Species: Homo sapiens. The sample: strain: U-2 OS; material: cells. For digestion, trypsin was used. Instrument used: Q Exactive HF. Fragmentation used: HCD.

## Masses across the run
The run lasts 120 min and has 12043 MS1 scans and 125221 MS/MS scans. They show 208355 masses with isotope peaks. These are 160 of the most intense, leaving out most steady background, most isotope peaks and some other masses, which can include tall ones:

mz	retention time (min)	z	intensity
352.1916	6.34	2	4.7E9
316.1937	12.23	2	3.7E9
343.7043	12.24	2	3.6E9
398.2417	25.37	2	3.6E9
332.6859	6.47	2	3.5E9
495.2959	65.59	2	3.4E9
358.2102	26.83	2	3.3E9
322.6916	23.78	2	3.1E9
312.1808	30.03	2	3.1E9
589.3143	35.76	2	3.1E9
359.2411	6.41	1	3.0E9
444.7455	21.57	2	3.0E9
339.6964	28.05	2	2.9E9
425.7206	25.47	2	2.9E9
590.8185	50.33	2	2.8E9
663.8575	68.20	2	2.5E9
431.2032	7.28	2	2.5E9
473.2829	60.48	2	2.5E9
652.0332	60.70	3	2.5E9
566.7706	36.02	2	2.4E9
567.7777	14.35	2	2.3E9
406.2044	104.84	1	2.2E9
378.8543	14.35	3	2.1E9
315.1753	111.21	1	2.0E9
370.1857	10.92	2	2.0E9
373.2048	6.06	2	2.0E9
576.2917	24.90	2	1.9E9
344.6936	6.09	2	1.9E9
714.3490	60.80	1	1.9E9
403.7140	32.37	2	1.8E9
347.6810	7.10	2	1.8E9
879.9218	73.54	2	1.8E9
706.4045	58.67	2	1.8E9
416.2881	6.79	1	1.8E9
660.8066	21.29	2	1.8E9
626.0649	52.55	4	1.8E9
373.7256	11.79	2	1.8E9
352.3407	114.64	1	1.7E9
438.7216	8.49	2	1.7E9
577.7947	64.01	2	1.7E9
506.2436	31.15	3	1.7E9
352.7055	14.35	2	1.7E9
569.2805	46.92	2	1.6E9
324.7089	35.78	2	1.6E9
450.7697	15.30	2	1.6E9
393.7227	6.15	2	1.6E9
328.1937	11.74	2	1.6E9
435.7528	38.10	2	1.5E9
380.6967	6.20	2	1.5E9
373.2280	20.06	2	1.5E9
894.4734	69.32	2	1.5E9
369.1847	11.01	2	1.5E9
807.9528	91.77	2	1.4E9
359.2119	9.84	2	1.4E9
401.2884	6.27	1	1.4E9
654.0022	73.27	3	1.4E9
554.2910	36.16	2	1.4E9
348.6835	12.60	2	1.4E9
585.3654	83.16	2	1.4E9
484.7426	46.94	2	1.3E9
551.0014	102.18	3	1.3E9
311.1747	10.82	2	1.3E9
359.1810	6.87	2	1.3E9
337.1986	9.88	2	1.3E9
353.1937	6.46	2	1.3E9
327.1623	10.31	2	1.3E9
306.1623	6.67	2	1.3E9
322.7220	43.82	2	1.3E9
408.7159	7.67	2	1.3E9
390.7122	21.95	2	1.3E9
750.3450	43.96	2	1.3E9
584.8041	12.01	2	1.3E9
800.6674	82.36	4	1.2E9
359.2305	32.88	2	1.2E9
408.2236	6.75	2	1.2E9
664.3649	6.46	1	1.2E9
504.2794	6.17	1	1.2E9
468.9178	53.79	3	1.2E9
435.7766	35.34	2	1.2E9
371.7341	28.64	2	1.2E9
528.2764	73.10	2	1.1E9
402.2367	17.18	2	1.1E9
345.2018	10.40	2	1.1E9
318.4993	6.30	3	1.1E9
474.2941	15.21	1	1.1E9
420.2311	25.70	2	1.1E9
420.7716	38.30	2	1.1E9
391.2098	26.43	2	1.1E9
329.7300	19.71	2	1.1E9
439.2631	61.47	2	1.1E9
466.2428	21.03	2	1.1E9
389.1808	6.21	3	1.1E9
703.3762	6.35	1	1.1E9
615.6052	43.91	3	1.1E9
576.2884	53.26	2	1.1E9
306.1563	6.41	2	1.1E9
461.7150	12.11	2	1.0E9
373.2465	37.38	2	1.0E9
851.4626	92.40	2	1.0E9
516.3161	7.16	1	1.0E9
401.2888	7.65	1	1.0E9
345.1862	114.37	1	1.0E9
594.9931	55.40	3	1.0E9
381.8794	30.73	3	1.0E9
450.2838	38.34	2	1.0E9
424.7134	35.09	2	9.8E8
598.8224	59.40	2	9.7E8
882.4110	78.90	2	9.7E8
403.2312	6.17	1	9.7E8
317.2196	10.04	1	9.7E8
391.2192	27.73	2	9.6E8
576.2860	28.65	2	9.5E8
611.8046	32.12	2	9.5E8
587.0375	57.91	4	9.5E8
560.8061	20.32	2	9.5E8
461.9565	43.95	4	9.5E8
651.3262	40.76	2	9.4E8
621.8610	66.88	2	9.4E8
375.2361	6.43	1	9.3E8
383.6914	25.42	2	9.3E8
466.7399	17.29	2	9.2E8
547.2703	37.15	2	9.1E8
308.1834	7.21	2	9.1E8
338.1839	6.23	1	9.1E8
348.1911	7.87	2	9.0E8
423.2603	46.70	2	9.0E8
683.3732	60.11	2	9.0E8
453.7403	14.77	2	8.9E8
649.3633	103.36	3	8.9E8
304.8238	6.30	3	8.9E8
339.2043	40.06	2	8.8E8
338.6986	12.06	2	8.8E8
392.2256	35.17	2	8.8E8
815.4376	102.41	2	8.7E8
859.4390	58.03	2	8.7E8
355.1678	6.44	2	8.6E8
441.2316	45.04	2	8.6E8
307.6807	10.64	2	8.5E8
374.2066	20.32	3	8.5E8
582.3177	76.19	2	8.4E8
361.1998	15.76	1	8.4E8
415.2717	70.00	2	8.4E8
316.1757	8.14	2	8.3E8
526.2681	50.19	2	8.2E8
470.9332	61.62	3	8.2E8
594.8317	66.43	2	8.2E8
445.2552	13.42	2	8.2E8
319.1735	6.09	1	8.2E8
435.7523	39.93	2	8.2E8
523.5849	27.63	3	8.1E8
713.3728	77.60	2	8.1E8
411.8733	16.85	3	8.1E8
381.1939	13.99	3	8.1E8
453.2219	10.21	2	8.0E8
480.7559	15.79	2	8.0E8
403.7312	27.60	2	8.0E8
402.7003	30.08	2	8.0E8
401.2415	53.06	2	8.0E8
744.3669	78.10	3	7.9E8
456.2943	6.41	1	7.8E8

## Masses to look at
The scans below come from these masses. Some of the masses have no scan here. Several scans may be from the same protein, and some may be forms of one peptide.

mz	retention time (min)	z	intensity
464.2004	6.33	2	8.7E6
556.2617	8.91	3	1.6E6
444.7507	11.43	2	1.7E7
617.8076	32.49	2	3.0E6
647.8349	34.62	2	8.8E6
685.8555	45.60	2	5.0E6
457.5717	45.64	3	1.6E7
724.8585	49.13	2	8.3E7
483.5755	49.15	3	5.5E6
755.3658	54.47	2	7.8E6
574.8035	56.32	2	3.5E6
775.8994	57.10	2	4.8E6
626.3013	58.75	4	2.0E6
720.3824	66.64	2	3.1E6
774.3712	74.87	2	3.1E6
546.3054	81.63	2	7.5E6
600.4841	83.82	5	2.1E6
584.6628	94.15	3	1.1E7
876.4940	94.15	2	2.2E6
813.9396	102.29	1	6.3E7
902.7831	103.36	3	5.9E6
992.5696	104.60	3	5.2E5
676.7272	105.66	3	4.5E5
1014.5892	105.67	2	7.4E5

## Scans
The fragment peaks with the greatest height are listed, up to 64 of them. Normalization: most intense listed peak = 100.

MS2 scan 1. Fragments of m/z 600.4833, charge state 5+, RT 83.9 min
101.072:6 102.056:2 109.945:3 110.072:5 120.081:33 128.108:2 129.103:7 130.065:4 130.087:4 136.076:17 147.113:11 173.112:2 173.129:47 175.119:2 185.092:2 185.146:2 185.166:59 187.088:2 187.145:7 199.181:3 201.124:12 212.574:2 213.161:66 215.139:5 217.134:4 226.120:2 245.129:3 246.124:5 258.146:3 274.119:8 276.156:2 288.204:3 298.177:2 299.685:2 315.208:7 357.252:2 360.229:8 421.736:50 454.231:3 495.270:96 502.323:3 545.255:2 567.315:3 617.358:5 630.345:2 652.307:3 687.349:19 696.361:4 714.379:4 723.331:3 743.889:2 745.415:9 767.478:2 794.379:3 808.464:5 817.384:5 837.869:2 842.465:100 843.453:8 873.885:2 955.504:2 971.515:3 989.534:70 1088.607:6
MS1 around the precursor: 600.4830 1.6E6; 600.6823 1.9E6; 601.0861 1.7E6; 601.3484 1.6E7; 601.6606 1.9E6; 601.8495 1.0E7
Assignments: none made
Interpretation: no confident match

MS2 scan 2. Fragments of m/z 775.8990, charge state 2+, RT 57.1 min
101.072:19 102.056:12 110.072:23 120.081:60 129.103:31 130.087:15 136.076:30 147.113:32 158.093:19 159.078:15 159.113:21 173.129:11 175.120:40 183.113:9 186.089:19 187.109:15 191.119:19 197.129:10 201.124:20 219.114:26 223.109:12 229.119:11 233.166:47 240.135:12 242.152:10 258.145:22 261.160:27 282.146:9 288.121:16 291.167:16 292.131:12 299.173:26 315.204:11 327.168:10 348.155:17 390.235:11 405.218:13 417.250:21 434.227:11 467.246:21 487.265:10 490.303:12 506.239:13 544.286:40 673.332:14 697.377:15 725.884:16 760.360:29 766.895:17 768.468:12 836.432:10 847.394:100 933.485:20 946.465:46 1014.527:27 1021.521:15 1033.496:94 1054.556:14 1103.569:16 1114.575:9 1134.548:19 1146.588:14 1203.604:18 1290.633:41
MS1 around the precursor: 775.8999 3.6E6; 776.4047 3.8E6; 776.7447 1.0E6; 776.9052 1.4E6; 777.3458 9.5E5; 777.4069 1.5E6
Assignments: 175.120 y1 +R | 487.265 y4 +PSQ | 544.286 y5 +G | 673.332 y6 +E | 760.360 y7 +S | 847.394 y8 +S | 946.465 y9 +V | 1033.496 y10 +S | 1146.588 y11 +L | 1203.604 y12 +G | 1290.633 y13 +S | 261.160 b2 +LF | 405.218 b4 +SG | 158.093 y1-NH3 | 233.166 a2 | 766.895 prec-H2O^2 | 159.113 internal SV-CO | 173.129 internal LS-CO | 183.113 internal LS-H2O | 187.109 internal SV | 201.124 internal LS | 240.135 internal SGL-H2O | 258.145 internal SGL | 292.131 internal FSG | 101.072 immonium Q | 102.056 immonium E | 120.081 immonium F
Interpretation: LFSGLSVSSEGPSQR
Match probability: 99%
Alternative assignments: none close
Source protein: Disks large-associated protein 5 (DLGAP5, Q15398)

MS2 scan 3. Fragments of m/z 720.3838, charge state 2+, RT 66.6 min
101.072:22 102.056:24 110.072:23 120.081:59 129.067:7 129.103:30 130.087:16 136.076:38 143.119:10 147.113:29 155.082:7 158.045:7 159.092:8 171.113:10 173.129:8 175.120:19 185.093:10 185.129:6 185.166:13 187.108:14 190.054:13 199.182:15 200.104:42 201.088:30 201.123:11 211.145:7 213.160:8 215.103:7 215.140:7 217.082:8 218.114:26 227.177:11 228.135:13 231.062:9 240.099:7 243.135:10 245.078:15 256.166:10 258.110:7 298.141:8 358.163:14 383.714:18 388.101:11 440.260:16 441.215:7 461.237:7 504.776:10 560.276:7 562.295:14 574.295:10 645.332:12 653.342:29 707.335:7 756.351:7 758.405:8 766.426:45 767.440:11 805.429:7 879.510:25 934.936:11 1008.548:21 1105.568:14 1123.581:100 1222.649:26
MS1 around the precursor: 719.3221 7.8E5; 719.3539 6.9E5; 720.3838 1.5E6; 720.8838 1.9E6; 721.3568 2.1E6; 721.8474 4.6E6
Assignments: 218.114 y2 +QA | 653.342 b6 | 766.426 b7 +L | 383.714 b7^2 | 879.510 b8 +L | 440.260 b8^2 | 1008.548 b9 +E | 504.776 b9^2 | 1123.581 b10 +D | 562.295 b10^2 | 1222.649 b11 +V | 200.104 y2-H2O | 201.088 y2-NH3 | 1105.568 b10-H2O | 298.141 internal PEA | 358.163 internal LED | 101.072 immonium Q | 102.056 immonium E
Interpretation: RPEAAQLLEDVQA
Match probability: 99%
Alternative assignments: none close
Source protein: Cysteine--tRNA ligase, cytoplasmic (CARS1, P49589)

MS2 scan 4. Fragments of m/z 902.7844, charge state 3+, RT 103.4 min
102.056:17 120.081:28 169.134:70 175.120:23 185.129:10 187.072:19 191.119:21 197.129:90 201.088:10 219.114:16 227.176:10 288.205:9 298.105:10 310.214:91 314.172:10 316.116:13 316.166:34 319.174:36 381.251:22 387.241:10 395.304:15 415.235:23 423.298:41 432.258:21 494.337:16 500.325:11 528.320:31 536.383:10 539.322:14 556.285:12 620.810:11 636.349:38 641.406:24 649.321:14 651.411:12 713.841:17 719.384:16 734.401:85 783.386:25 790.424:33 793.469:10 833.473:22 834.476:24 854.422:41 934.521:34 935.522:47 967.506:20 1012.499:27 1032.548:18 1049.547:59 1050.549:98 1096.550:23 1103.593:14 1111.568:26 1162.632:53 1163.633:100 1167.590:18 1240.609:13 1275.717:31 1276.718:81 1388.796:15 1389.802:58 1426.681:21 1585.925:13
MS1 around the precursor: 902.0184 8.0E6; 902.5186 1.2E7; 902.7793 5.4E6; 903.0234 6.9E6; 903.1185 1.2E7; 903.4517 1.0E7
Assignments: 175.120 y1 +R | 319.174 y3 +GS | 432.258 y4 +L | 636.349 y6 +GF | 783.386 y7 +M[+15.9949] | 854.422 y8 +A | 967.506 y9 +L | 1096.550 y10 +E | 1167.590 y11 +A | 539.322 b6 | 1012.499 b10 | 1111.568 b11 +V | 1240.609 b12 +E | 1426.681 b14 +GE | 415.235 y4-NH3 | 719.384 y7-CH4SO | 790.424 y8-CH4SO | 1032.548 y10-CH4SO | 1103.593 y11-CH4SO | 298.105 internal EGE-H2O | 314.172 internal ELA | 316.116 internal EGE | 102.056 immonium E | 120.081 immonium F
Interpretation: APGTVLSQEEVEGELAELAM[+15.9949]GFLGSR
Match probability: 98%
Alternative assignments: none close
Source protein: Protein phosphatase 1F (PPM1F, P49593)
Probably mixed in: AFPVLLLDTVPWYLR, charge 2, m/z 902.02; its peaks: 219.114 b2 | 288.205 y2 | 316.166 b3 | 528.320 b5 | 641.406 b6 | 734.401 y5 | 833.473 y6 | 934.521 y7 | 1049.547 y8 | 1162.632 y9 | 1275.717 y10 | 1388.796 y11

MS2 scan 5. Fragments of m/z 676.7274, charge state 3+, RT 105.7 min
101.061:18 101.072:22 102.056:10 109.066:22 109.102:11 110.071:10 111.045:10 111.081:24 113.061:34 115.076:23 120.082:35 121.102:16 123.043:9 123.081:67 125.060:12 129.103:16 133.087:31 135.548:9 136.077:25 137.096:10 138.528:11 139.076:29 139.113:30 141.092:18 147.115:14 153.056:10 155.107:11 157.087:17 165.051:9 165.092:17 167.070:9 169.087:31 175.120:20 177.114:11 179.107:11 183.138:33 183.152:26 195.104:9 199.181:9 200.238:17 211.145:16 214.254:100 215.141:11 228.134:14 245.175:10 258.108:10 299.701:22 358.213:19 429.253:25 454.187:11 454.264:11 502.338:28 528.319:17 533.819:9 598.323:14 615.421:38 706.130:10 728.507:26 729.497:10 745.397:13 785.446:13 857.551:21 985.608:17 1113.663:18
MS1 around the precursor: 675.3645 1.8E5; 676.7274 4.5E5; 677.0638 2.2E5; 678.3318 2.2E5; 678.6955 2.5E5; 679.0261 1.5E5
Assignments: 175.120 y1 +R | 502.338 y4 +TII | 615.421 y5 +L | 728.507 y6 +L | 857.551 y7 +E | 985.608 y8 +Q | 1113.663 y9 +Q | 598.323 b5 | 745.397 b6 +F | 299.701 y5-NH3^2 | 358.213 internal PIF | 429.253 internal PIFA | 528.319 internal PIFAV | 101.072 immonium Q | 102.056 immonium E | 120.082 immonium F | 136.077 immonium Y
Interpretation: [-17.0265]-QYLPIFAVQQELLTIIR
Match probability: 99%
Alternative assignments: none close
Source protein: Pre-mRNA-splicing factor ATP-dependent RNA helicase PRP16 (DHX38, Q92620)

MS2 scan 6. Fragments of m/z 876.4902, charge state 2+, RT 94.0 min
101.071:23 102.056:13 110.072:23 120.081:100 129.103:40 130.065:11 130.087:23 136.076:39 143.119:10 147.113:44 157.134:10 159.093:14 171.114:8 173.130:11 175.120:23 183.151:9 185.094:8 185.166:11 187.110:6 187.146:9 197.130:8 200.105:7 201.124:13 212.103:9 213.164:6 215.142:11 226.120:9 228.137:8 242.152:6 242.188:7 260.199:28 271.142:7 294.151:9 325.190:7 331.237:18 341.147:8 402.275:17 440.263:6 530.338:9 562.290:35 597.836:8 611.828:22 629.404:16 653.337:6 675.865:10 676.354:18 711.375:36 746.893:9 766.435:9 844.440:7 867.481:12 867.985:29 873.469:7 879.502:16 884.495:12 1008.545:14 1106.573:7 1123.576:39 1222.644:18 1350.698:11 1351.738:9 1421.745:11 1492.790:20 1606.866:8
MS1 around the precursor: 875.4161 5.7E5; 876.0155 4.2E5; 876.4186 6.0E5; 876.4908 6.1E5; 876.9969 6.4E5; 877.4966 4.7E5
Relative to scan 3, this peptide measures about 312.21 Da heavier. Recurring here: that scan's b6, b7, b8, b8^2, b9, b10, b10^2 and b11. Shifted by that mass: that scan's y2 to 530.338 (y5 here).
Assignments: 147.113 y1 +K | 260.199 y2 +L | 331.237 y3 +A | 402.275 y4 +A | 530.338 y5 +Q | 629.404 y6 +V | 873.469 y8 +ED | 653.337 b6 | 766.435 b7 +L | 879.502 b8 +L | 440.263 b8^2 | 1008.545 b9 +E | 1123.576 b10 +D | 562.290 b10^2 | 1222.644 b11 +V | 611.828 b11^2 | 1350.698 b12 +Q | 675.865 b12^2 | 1421.745 b13 +A | 711.375 b13^2 | 1492.790 b14 +A | 746.893 b14^2 | 129.103 y1-H2O | 130.087 y1-NH3 | 242.188 y2-H2O | 1351.738 y13-H2O | 867.481 prec-H2O^2 | 867.985 prec-NH3^2 | 200.105 internal AQ | 228.137 internal VQ | 242.152 internal QL | 271.142 internal AAQ | 101.071 immonium Q | 102.056 immonium E
Interpretation: RPEAAQLLEDVQAALK
Match probability: 99%
Alternative assignments: none close
Source protein: Cysteine--tRNA ligase, cytoplasmic (CARS1, P49589)

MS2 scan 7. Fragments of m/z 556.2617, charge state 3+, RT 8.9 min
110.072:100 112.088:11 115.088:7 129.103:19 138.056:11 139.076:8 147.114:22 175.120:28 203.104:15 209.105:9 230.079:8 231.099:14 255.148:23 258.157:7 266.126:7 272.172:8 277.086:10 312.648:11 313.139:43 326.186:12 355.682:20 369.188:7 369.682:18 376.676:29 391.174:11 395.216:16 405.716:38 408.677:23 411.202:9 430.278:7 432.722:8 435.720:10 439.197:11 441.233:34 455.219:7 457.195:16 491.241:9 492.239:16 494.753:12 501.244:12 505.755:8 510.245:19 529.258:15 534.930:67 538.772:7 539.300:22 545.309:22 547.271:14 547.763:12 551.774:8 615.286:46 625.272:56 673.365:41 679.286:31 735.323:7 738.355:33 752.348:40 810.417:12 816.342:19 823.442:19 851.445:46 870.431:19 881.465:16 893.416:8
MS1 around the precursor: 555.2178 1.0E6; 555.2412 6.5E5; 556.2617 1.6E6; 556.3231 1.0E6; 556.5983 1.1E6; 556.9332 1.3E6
Assignments: 175.120 y1 +R | 679.286 y5 | 816.342 y6 +H | 408.677 y6^2 | 258.157 b2 +RT | 395.216 b3 +H | 510.245 b4 +N[+0.9840] | 625.272 b5 +D | 313.139 b5^2 | 738.355 b6 +I | 369.682 b6^2 | 851.445 b7 +I | 494.753 b8^2 +H | 551.774 b9^2 +N | 501.244 y4-CH4SO | 615.286 y5-CH4SO | 752.348 y6-CH4SO | 376.676 y6-CH4SO^2 | 823.442 a7 | 534.930 prec-CH4SO^3 | 110.072 immonium H | 112.088 immonium R-NH3
Interpretation: RTHN[+0.9840]DIIHNENM[+15.9949]R
Match probability: 99%
Alternative assignments: none close
Source protein: Ezrin (EZR, P15311)

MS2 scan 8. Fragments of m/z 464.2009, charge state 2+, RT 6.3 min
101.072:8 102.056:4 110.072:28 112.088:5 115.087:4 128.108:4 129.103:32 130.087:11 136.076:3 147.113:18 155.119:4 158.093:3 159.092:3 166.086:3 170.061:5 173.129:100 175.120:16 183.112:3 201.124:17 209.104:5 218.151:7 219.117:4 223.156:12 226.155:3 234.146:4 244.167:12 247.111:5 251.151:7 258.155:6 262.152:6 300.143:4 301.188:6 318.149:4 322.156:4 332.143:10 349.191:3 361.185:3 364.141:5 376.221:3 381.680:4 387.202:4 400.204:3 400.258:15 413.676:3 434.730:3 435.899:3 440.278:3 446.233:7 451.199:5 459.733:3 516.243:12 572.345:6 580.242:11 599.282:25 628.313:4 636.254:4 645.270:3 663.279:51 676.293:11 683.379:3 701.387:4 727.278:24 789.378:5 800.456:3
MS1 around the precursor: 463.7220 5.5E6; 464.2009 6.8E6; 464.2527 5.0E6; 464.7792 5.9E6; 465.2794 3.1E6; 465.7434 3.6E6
Assignments: 175.120 y1 +R | 322.156 y2 +M[+15.9949] | 451.199 y3 +E | 580.242 y4 +E | 727.278 y5 +M[+15.9949] | 364.141 y5^2 | 413.676 y6^2 +V | 201.124 b2 +TV | 158.093 y1-NH3 | 258.155 y2-CH4SO | 387.202 y3-CH4SO | 516.243 y4-CH4SO | 663.279 y5-CH4SO | 332.143 y5-CH4SO^2 | 381.680 y6-CH4SO^2 | 183.112 b2-H2O | 173.129 a2 | 102.056 immonium E | 112.088 immonium R-NH3
Interpretation: TVM[+15.9949]EEM[+15.9949]R
Match probability: 99%
Alternative assignments: none close
Source protein: Cysteine--tRNA ligase, cytoplasmic (CARS1, P49589)
Probably mixed in: KVEPVTQK, charge 2, m/z 464.78; its peaks: 147.113 y1 | 376.221 y3 | 572.345 y5 | 701.387 y6 | 800.456 y7

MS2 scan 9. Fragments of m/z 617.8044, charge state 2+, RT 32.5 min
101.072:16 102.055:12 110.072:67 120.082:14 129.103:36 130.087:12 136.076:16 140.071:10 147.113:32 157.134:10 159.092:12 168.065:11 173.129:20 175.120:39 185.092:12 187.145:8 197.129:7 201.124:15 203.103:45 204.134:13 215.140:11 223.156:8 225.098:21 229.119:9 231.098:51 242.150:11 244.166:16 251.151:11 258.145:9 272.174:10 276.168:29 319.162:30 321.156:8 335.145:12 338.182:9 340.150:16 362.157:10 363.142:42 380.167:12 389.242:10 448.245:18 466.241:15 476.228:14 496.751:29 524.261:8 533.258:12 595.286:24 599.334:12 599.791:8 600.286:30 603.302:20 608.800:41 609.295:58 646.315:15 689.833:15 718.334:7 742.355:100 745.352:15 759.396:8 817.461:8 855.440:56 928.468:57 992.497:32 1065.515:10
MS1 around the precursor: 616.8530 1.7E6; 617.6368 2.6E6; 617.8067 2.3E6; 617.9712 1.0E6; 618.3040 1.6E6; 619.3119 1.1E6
Assignments: 175.120 y1 +R | 338.182 y2 +Y | 466.241 y3 +Q | 595.286 y4 +E | 742.355 y5 +F | 855.440 y6 +L | 992.497 y7 +H | 496.751 y7^2 | 380.167 b3 +QNH | 321.156 y2-NH3 | 225.098 b2-H2O | 362.157 b3-H2O | 363.142 b3-NH3 | 476.228 b4-NH3 | 101.072 a1 | 608.800 prec-H2O^2 | 609.295 prec-NH3^2 | 223.156 internal HL-CO | 251.151 internal HL | 102.055 immonium E | 110.072 immonium H | 120.082 immonium F | 136.076 immonium Y
Interpretation: QNHLFEQYR
Match probability: 99%
Alternative assignments: none close
Source protein: Cysteine--tRNA ligase, cytoplasmic (CARS1, P49589)

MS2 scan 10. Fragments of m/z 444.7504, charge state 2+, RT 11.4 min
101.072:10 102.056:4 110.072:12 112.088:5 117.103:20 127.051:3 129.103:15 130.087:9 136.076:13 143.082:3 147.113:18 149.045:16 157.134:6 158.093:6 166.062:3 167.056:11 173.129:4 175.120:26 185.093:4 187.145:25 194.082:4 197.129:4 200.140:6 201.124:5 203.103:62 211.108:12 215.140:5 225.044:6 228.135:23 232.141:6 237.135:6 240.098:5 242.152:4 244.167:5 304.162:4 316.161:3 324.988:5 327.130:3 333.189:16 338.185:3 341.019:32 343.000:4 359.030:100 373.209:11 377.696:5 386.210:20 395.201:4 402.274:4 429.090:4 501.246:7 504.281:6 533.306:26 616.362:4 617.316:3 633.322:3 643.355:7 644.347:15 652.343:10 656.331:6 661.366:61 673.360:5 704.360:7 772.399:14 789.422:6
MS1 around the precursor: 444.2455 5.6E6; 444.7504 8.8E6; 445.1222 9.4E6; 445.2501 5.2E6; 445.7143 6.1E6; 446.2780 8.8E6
Assignments: 175.120 y1 +R | 333.189 y3 +GT | 533.306 y5 +SL | 661.366 y6 +Q | 789.422 y7 +Q | 228.135 b2 +VQ | 158.093 y1-NH3 | 316.161 y3-NH3 | 643.355 y6-H2O | 772.399 y7-NH3 | 386.210 y7-H2O^2 | 211.108 b2-NH3 | 338.185 b3-H2O | 200.140 a2 | 101.072 immonium Q | 112.088 immonium R-NH3
Interpretation: VQQSLGTR
Match probability: 99%
Alternative assignments: none close
Source protein: eIF5-mimic protein 1 (BZW2, Q9Y6E2)

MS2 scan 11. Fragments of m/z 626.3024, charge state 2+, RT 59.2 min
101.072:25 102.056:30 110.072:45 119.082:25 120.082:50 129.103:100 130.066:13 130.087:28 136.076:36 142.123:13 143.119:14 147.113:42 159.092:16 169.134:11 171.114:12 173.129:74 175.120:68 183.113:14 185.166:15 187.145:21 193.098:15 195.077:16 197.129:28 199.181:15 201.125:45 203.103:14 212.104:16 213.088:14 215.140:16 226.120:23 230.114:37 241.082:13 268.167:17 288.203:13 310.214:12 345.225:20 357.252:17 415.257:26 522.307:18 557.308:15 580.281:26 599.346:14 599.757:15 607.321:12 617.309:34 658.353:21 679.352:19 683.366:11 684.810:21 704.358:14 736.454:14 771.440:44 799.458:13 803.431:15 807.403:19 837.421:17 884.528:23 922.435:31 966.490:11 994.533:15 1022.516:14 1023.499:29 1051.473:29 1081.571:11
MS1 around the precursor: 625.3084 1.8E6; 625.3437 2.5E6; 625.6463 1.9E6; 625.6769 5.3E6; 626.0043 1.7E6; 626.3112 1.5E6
Assignments: 175.120 y1 +R | 288.203 y2 +L | 580.281 y4 +EM[+31.9898] | 679.352 y5 +V | 807.403 y6 +Q | 922.435 y7 +D | 1051.473 y8 +E | 201.125 b2 +SL | 183.113 b2-H2O | 173.129 a2 | 101.072 immonium Q | 102.056 immonium E
Interpretation: SLEDQVEM[+31.9898]LR
Match probability: 90%
Alternative assignments: none close
Source protein: Glucosidase 2 subunit beta (PRKCSH, P14314)

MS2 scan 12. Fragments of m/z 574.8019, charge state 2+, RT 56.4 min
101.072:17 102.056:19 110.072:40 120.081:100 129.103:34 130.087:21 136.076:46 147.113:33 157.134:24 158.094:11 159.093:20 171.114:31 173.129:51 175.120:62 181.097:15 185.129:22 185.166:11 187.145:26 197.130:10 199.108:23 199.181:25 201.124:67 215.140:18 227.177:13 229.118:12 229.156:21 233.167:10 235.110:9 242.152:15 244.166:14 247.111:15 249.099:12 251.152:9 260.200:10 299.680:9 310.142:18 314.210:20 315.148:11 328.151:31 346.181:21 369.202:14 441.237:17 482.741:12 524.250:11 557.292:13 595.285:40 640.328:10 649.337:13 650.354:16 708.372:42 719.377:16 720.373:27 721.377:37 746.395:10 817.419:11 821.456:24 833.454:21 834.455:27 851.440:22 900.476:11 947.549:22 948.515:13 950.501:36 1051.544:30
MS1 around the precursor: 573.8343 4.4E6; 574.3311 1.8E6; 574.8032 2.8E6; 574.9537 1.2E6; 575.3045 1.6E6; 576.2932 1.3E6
Assignments: 147.113 y1 +K | 557.292 y4 +HSW | 482.741 y7^2 +FLM[+15.9949] | 185.129 b2 +LA | 129.103 y1-H2O | 130.087 y1-NH3 | 900.476 y7-CH4SO | 157.134 a2 | 110.072 immonium H | 120.081 immonium F | 159.093 immonium W
Interpretation: LAFLM[+15.9949]HSWK
Match probability: 90%
Alternative assignments: none close
Source protein: Cysteine--tRNA ligase, cytoplasmic (CARS1, P49589)

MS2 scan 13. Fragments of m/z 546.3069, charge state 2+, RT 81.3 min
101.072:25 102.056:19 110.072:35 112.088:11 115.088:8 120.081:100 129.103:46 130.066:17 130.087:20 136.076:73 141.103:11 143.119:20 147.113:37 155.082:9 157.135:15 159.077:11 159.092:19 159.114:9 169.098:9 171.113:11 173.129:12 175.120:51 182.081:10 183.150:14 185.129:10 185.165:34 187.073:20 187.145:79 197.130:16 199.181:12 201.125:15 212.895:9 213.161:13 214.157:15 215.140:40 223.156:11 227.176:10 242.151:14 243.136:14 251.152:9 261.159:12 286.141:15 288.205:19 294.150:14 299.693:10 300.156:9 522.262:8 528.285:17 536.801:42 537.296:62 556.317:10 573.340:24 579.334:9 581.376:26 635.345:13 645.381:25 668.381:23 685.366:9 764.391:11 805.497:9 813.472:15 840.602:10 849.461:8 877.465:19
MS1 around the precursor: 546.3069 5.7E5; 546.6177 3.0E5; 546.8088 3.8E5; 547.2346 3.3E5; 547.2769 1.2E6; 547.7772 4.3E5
Assignments: 147.113 y1 +K | 294.150 y2 +M[+15.9949] | 522.262 y4 +LD | 635.345 y5 +L | 764.391 y6 +E | 877.465 y7 +L | 215.140 b2 +TL | 129.103 y1-H2O | 130.087 y1-NH3 | 813.472 y7-CH4SO | 197.130 b2-H2O | 187.145 a2 | 537.296 prec-H2O^2 | 102.056 immonium E
Interpretation: TLLELLDM[+15.9949]K
Match probability: 99%
Alternative assignments: none close
Source protein: Uridine-cytidine kinase-like 1 (UCKL1, Q9NWZ5)

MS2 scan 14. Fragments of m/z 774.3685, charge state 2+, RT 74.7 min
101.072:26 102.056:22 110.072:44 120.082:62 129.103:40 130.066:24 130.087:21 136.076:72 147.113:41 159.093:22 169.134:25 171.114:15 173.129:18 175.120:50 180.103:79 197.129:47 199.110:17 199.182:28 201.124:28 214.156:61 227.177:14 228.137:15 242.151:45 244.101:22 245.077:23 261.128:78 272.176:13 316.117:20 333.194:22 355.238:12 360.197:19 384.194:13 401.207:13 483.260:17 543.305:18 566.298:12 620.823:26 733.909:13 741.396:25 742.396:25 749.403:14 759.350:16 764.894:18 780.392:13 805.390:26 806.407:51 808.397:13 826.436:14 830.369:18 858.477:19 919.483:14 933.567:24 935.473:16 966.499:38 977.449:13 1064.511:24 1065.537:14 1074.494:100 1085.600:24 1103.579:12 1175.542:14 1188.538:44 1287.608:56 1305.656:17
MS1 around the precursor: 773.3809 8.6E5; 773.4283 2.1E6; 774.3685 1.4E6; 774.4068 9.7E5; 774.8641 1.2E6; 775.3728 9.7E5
Assignments: 175.120 y1 +R | 830.369 y6 | 977.449 y7 +F | 1074.494 y8 +P | 1188.538 y9 +N | 1287.608 y10 +V | 261.128 b2 +LM[+15.9949] | 360.197 b3 +V | 197.129 b2-CH4SO | 102.056 immonium E | 120.082 immonium F | 136.076 immonium Y
Interpretation: LM[+15.9949]VNPFAYEEYR
Match probability: 99%
Alternative assignments: none close
Source protein: Nucleolar protein 10 (NOL10, Q9BSC4)
Probably mixed in: QILQEEGPTAFWK, charge 2, m/z 773.90; its peaks: 147.113 y1 | 242.151 b2 | 333.194 y2 | 355.238 b3 | 749.403 y6 | 935.473 y8 | 1064.511 y9 | 1305.656 y11

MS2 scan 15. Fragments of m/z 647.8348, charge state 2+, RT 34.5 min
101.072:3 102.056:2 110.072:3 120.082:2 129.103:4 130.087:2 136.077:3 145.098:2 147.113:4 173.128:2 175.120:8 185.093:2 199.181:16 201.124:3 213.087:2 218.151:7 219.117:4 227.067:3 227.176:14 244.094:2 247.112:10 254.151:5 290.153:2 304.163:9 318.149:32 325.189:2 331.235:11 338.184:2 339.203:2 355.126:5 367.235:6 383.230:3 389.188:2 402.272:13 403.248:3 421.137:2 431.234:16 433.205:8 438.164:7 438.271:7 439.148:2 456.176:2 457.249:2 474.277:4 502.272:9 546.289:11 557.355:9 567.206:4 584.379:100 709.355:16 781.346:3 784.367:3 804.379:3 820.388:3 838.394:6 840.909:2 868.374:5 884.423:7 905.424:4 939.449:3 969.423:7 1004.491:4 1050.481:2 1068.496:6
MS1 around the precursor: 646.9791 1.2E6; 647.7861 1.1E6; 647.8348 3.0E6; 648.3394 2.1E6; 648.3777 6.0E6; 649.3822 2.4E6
Assignments: 147.113 y1 +K | 781.346 y7 | 868.374 y8 +S | 969.423 y9 +T | 1068.496 y10 +V | 227.176 b2 +LI | 129.103 y1-H2O | 130.087 y1-NH3 | 804.379 y8-CH4SO | 905.424 y9-CH4SO | 1004.491 y10-CH4SO | 1050.481 y10-H2O | 199.181 a2 | 102.056 immonium E
Interpretation: LIVTSATM[+15.9949]DAEK
Match probability: 90%
Alternative assignments: none close
Source protein: Pre-mRNA-splicing factor ATP-dependent RNA helicase PRP16 (DHX38, Q92620)

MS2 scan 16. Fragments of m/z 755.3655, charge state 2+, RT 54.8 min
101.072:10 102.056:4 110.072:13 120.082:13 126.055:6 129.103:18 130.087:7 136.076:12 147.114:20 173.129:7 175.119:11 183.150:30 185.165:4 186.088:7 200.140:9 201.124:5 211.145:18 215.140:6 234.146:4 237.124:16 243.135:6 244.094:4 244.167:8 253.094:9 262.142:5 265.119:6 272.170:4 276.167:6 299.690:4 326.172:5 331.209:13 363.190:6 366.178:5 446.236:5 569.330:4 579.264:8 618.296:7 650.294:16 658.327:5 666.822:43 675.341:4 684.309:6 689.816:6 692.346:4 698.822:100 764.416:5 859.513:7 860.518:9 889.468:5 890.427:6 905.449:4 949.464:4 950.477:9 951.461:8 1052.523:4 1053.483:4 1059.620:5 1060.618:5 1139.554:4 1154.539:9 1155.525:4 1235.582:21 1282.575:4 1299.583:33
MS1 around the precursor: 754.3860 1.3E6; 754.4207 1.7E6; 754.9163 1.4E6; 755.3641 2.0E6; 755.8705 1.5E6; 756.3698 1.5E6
Assignments: 147.114 y1 +K | 262.142 y2 +D | 363.190 y3 +T | 579.264 y5 +SE | 692.346 y6 +L | 1299.583 y11 | 650.294 y11^2 | 698.822 y12^2 +P | 211.145 b2 +IP | 129.103 y1-H2O | 130.087 y1-NH3 | 1235.582 y11-CH4SO | 618.296 y11-CH4SO^2 | 666.822 y12-CH4SO^2 | 689.816 y12-H2O^2 | 183.150 a2 | 173.129 internal LS-CO | 201.124 internal LS | 102.056 immonium E | 120.082 immonium F
Interpretation: IPPSEM[+15.9949]FLSETDK
Match probability: 99%
Alternative assignments: none close
Source protein: Cysteine--tRNA ligase, cytoplasmic (CARS1, P49589)

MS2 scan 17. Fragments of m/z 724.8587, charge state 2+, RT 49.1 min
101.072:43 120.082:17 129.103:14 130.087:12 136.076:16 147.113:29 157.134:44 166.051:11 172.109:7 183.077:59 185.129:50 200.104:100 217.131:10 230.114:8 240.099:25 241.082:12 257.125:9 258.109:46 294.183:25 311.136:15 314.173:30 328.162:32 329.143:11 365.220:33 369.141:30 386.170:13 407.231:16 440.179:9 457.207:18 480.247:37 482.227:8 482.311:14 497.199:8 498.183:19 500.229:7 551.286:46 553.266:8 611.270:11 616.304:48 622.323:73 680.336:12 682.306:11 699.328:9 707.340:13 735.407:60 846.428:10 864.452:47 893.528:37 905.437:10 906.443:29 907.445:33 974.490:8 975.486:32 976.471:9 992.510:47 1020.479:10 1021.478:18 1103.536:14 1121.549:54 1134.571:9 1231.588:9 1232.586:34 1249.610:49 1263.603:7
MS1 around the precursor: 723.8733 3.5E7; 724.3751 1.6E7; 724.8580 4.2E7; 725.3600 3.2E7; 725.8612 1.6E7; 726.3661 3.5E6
Assignments: 147.113 y1 +K | 294.183 y2 +F | 365.220 y3 +A | 480.247 y4 +D | 551.286 y5 +A | 622.323 y6 +A | 735.407 y7 +L | 864.452 y8 +E | 992.510 y9 +Q | 1121.549 y10 +E | 1249.610 y11 +Q | 200.104 b2 +AQ | 328.162 b3 +Q | 457.207 b4 +E | 129.103 y1-H2O | 130.087 y1-NH3 | 974.490 y9-H2O | 975.486 y9-NH3 | 1103.536 y10-H2O | 1232.586 y11-NH3 | 616.304 y11-H2O^2 | 680.336 y12-H2O^2 | 183.077 b2-NH3 | 311.136 b3-NH3 | 440.179 b4-NH3 | 172.109 a2 | 157.134 internal LA-CO | 185.129 internal LA | 230.114 internal QE-CO | 240.099 internal QE-H2O | 257.125 internal QQ | 258.109 internal QE | 314.173 internal ELA | 386.170 internal QQE | 101.072 immonium Q | 120.082 immonium F
Interpretation: AQQEQELAADAFK
Match probability: 99%
Alternative assignments: none close
Source protein: Glucosidase 2 subunit beta (PRKCSH, P14314)

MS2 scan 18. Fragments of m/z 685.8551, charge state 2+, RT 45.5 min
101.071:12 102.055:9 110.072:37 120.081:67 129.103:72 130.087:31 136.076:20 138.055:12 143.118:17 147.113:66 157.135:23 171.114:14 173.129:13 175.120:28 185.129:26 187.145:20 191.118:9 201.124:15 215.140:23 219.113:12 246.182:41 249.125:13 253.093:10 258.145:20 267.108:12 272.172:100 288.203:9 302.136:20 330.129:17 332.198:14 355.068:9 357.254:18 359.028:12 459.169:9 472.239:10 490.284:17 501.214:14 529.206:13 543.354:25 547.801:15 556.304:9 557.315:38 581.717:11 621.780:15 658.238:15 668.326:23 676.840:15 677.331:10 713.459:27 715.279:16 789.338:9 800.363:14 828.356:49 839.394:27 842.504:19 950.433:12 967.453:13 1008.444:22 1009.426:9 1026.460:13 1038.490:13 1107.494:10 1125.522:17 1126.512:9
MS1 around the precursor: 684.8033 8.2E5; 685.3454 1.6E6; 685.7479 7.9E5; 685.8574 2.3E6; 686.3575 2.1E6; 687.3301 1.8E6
Assignments: 147.113 y1 +K | 246.182 y2 +V | 543.354 y5 +PTV | 713.459 y7 +GL | 842.504 y8 +E | 490.284 y9^2 +H | 547.801 y10^2 +D | 529.206 b4 | 715.279 b6 +EG | 828.356 b7 +L | 1026.460 b9 +PT | 1125.522 b10 +V | 129.103 y1-H2O | 130.087 y1-NH3 | 1008.444 b9-H2O | 249.125 a2 | 501.214 a4 | 800.363 a7 | 676.840 prec-H2O^2 | 677.331 prec-NH3^2 | 143.118 internal GL-CO | 171.114 internal GL | 173.129 internal TV-CO | 201.124 internal TV | 253.093 internal DH | 267.108 internal HE | 102.055 immonium E | 110.072 immonium H | 120.081 immonium F
Interpretation: FEDHEGLPTVVK
Match probability: 99%
Alternative assignments: none close
Source protein: Cysteine--tRNA ligase, cytoplasmic (CARS1, P49589)

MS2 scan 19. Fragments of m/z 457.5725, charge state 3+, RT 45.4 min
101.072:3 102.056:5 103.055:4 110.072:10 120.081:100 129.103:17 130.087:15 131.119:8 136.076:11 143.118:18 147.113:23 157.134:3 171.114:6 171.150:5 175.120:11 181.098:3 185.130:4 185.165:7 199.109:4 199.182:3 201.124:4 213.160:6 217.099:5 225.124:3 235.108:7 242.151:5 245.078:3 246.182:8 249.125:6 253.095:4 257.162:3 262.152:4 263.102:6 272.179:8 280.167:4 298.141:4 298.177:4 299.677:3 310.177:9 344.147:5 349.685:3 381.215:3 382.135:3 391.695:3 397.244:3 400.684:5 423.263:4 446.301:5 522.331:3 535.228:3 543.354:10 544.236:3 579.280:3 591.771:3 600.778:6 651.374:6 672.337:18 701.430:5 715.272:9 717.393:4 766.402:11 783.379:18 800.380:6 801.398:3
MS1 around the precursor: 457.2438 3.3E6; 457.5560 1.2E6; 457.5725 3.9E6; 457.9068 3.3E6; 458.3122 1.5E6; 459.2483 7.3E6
The same neutral mass as scan 18, at another charge and at about the same time. Recurring here: scan 18's b6, y1, y2 and y5.
Assignments: 147.113 y1 +K | 246.182 y2 +V | 446.301 y4 +TV | 543.354 y5 +P | 272.179 y5^2 | 715.272 b6 | 129.103 y1-H2O | 130.087 y1-NH3 | 249.125 a2 | 280.167 internal PTV-H2O | 298.177 internal PTV | 382.135 internal EDH | 397.244 internal PTVV | 102.056 immonium E | 110.072 immonium H | 120.081 immonium F
Interpretation: FEDHEGLPTVVK
Match probability: 90%
Alternative assignments: none close
Source protein: Cysteine--tRNA ligase, cytoplasmic (CARS1, P49589)

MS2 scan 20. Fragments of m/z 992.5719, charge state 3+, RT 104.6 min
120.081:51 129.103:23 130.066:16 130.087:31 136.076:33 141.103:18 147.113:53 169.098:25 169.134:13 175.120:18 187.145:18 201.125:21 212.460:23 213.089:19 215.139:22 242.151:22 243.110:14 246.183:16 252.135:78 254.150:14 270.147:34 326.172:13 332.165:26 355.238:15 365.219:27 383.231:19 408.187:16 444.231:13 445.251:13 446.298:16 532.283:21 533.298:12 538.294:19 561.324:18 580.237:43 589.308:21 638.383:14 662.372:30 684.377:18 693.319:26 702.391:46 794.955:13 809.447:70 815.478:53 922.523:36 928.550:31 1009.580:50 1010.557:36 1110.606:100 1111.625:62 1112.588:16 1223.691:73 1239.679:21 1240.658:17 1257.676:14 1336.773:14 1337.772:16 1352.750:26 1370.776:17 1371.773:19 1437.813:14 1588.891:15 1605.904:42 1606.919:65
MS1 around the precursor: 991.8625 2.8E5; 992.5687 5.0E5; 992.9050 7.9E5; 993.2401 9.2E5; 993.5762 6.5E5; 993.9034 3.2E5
Assignments: 147.113 y1 +K | 246.183 y2 +V | 446.298 y4 +SL | 561.324 y5 +D | 662.372 y6 +T | 809.447 y7 +F | 922.523 y8 +L | 1110.606 y10 +TS | 1223.691 y11 +L | 1336.773 y12 +I | 1437.813 y13 +T | 1605.904 y15 +PA | 332.165 b3 +LAM[+15.9949] | 445.251 b4 +L | 532.283 b5 +S | 589.308 b6 +G | 702.391 b7 +I | 815.478 b8 +L | 928.550 b9 +L | 1257.676 b13 | 1370.776 b14 +L | 129.103 y1-H2O | 130.087 y1-NH3 | 215.139 y4-NH3^2 | 1588.891 y15-NH3 | 794.955 y15-NH3^2 | 684.377 b7-H2O | 1239.679 b13-H2O | 1240.658 b13-NH3 | 1352.750 b14-H2O | 141.103 internal PA-CO | 169.098 internal PA | 201.125 internal LS | 252.135 internal PAT-H2O | 270.147 internal PAT | 383.231 internal TLPA | 120.081 immonium F | 1337.772 y12 13C | 1371.773 b14 13C | 1606.919 y15 13C
Interpretation: LAM[+15.9949]LSGILLGNGTLPATILTSLFTDSLVK
Match probability: 99%
Alternative assignments: none close
Source protein: eIF5-mimic protein 1 (BZW2, Q9Y6E2)

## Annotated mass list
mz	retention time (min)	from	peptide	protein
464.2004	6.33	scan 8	TVM[+15.9949]EEM[+15.9949]R	CARS1
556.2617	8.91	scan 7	RTHN[+0.9840]DIIHNENM[+15.9949]R	EZR
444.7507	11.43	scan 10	VQQSLGTR	BZW2
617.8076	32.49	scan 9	QNHLFEQYR	CARS1
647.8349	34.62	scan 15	LIVTSATM[+15.9949]DAEK	DHX38
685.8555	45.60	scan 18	FEDHEGLPTVVK	CARS1
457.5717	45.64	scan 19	FEDHEGLPTVVK	CARS1
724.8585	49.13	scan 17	AQQEQELAADAFK	PRKCSH
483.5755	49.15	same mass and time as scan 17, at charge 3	AQQEQELAADAFK	PRKCSH
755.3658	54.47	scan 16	IPPSEM[+15.9949]FLSETDK	CARS1
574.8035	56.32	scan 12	LAFLM[+15.9949]HSWK	CARS1
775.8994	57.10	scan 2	LFSGLSVSSEGPSQR	DLGAP5
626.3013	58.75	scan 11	SLEDQVEM[+31.9898]LR	PRKCSH
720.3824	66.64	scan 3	RPEAAQLLEDVQA	CARS1
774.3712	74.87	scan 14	LM[+15.9949]VNPFAYEEYR	NOL10
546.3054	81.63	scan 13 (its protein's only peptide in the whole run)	TLLELLDM[+15.9949]K	UCKL1 (rests on one peptide)
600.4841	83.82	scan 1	no label	-
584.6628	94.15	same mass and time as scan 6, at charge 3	RPEAAQLLEDVQAALK	CARS1
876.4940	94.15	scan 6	RPEAAQLLEDVQAALK	CARS1
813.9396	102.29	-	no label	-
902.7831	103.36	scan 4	APGTVLSQEEVEGELAELAM[+15.9949]GFLGSR	PPM1F
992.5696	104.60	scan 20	LAM[+15.9949]LSGILLGNGTLPATILTSLFTDSLVK	BZW2
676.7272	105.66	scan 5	[-17.0265]-QYLPIFAVQQELLTIIR	DHX38
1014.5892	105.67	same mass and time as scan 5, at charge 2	[-17.0265]-QYLPIFAVQQELLTIIR	DHX38

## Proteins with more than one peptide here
- Scans 3, 6, 8, 9, 12, 16, 18 and 19: 7 peptides of Cysteine--tRNA ligase, cytoplasmic (CARS1, P49589). These scans cover residues 108-116, 119-134, 431-439, 513-519, 629-640 and 685-697 of its 748 residues.
- Scans 5 and 15: 2 peptides of Pre-mRNA-splicing factor ATP-dependent RNA helicase PRP16 (DHX38, Q92620). These scans cover residues 530-546 and 680-691 of its 1227 residues.
- Scans 10 and 20: 2 peptides of eIF5-mimic protein 1 (BZW2, Q9Y6E2). These scans cover residues 151-179 and 248-255 of its 419 residues.
- Scans 11 and 17: 2 peptides of Glucosidase 2 subunit beta (PRKCSH, P14314). These scans cover residues 168-177 and 207-219 of its 528 residues.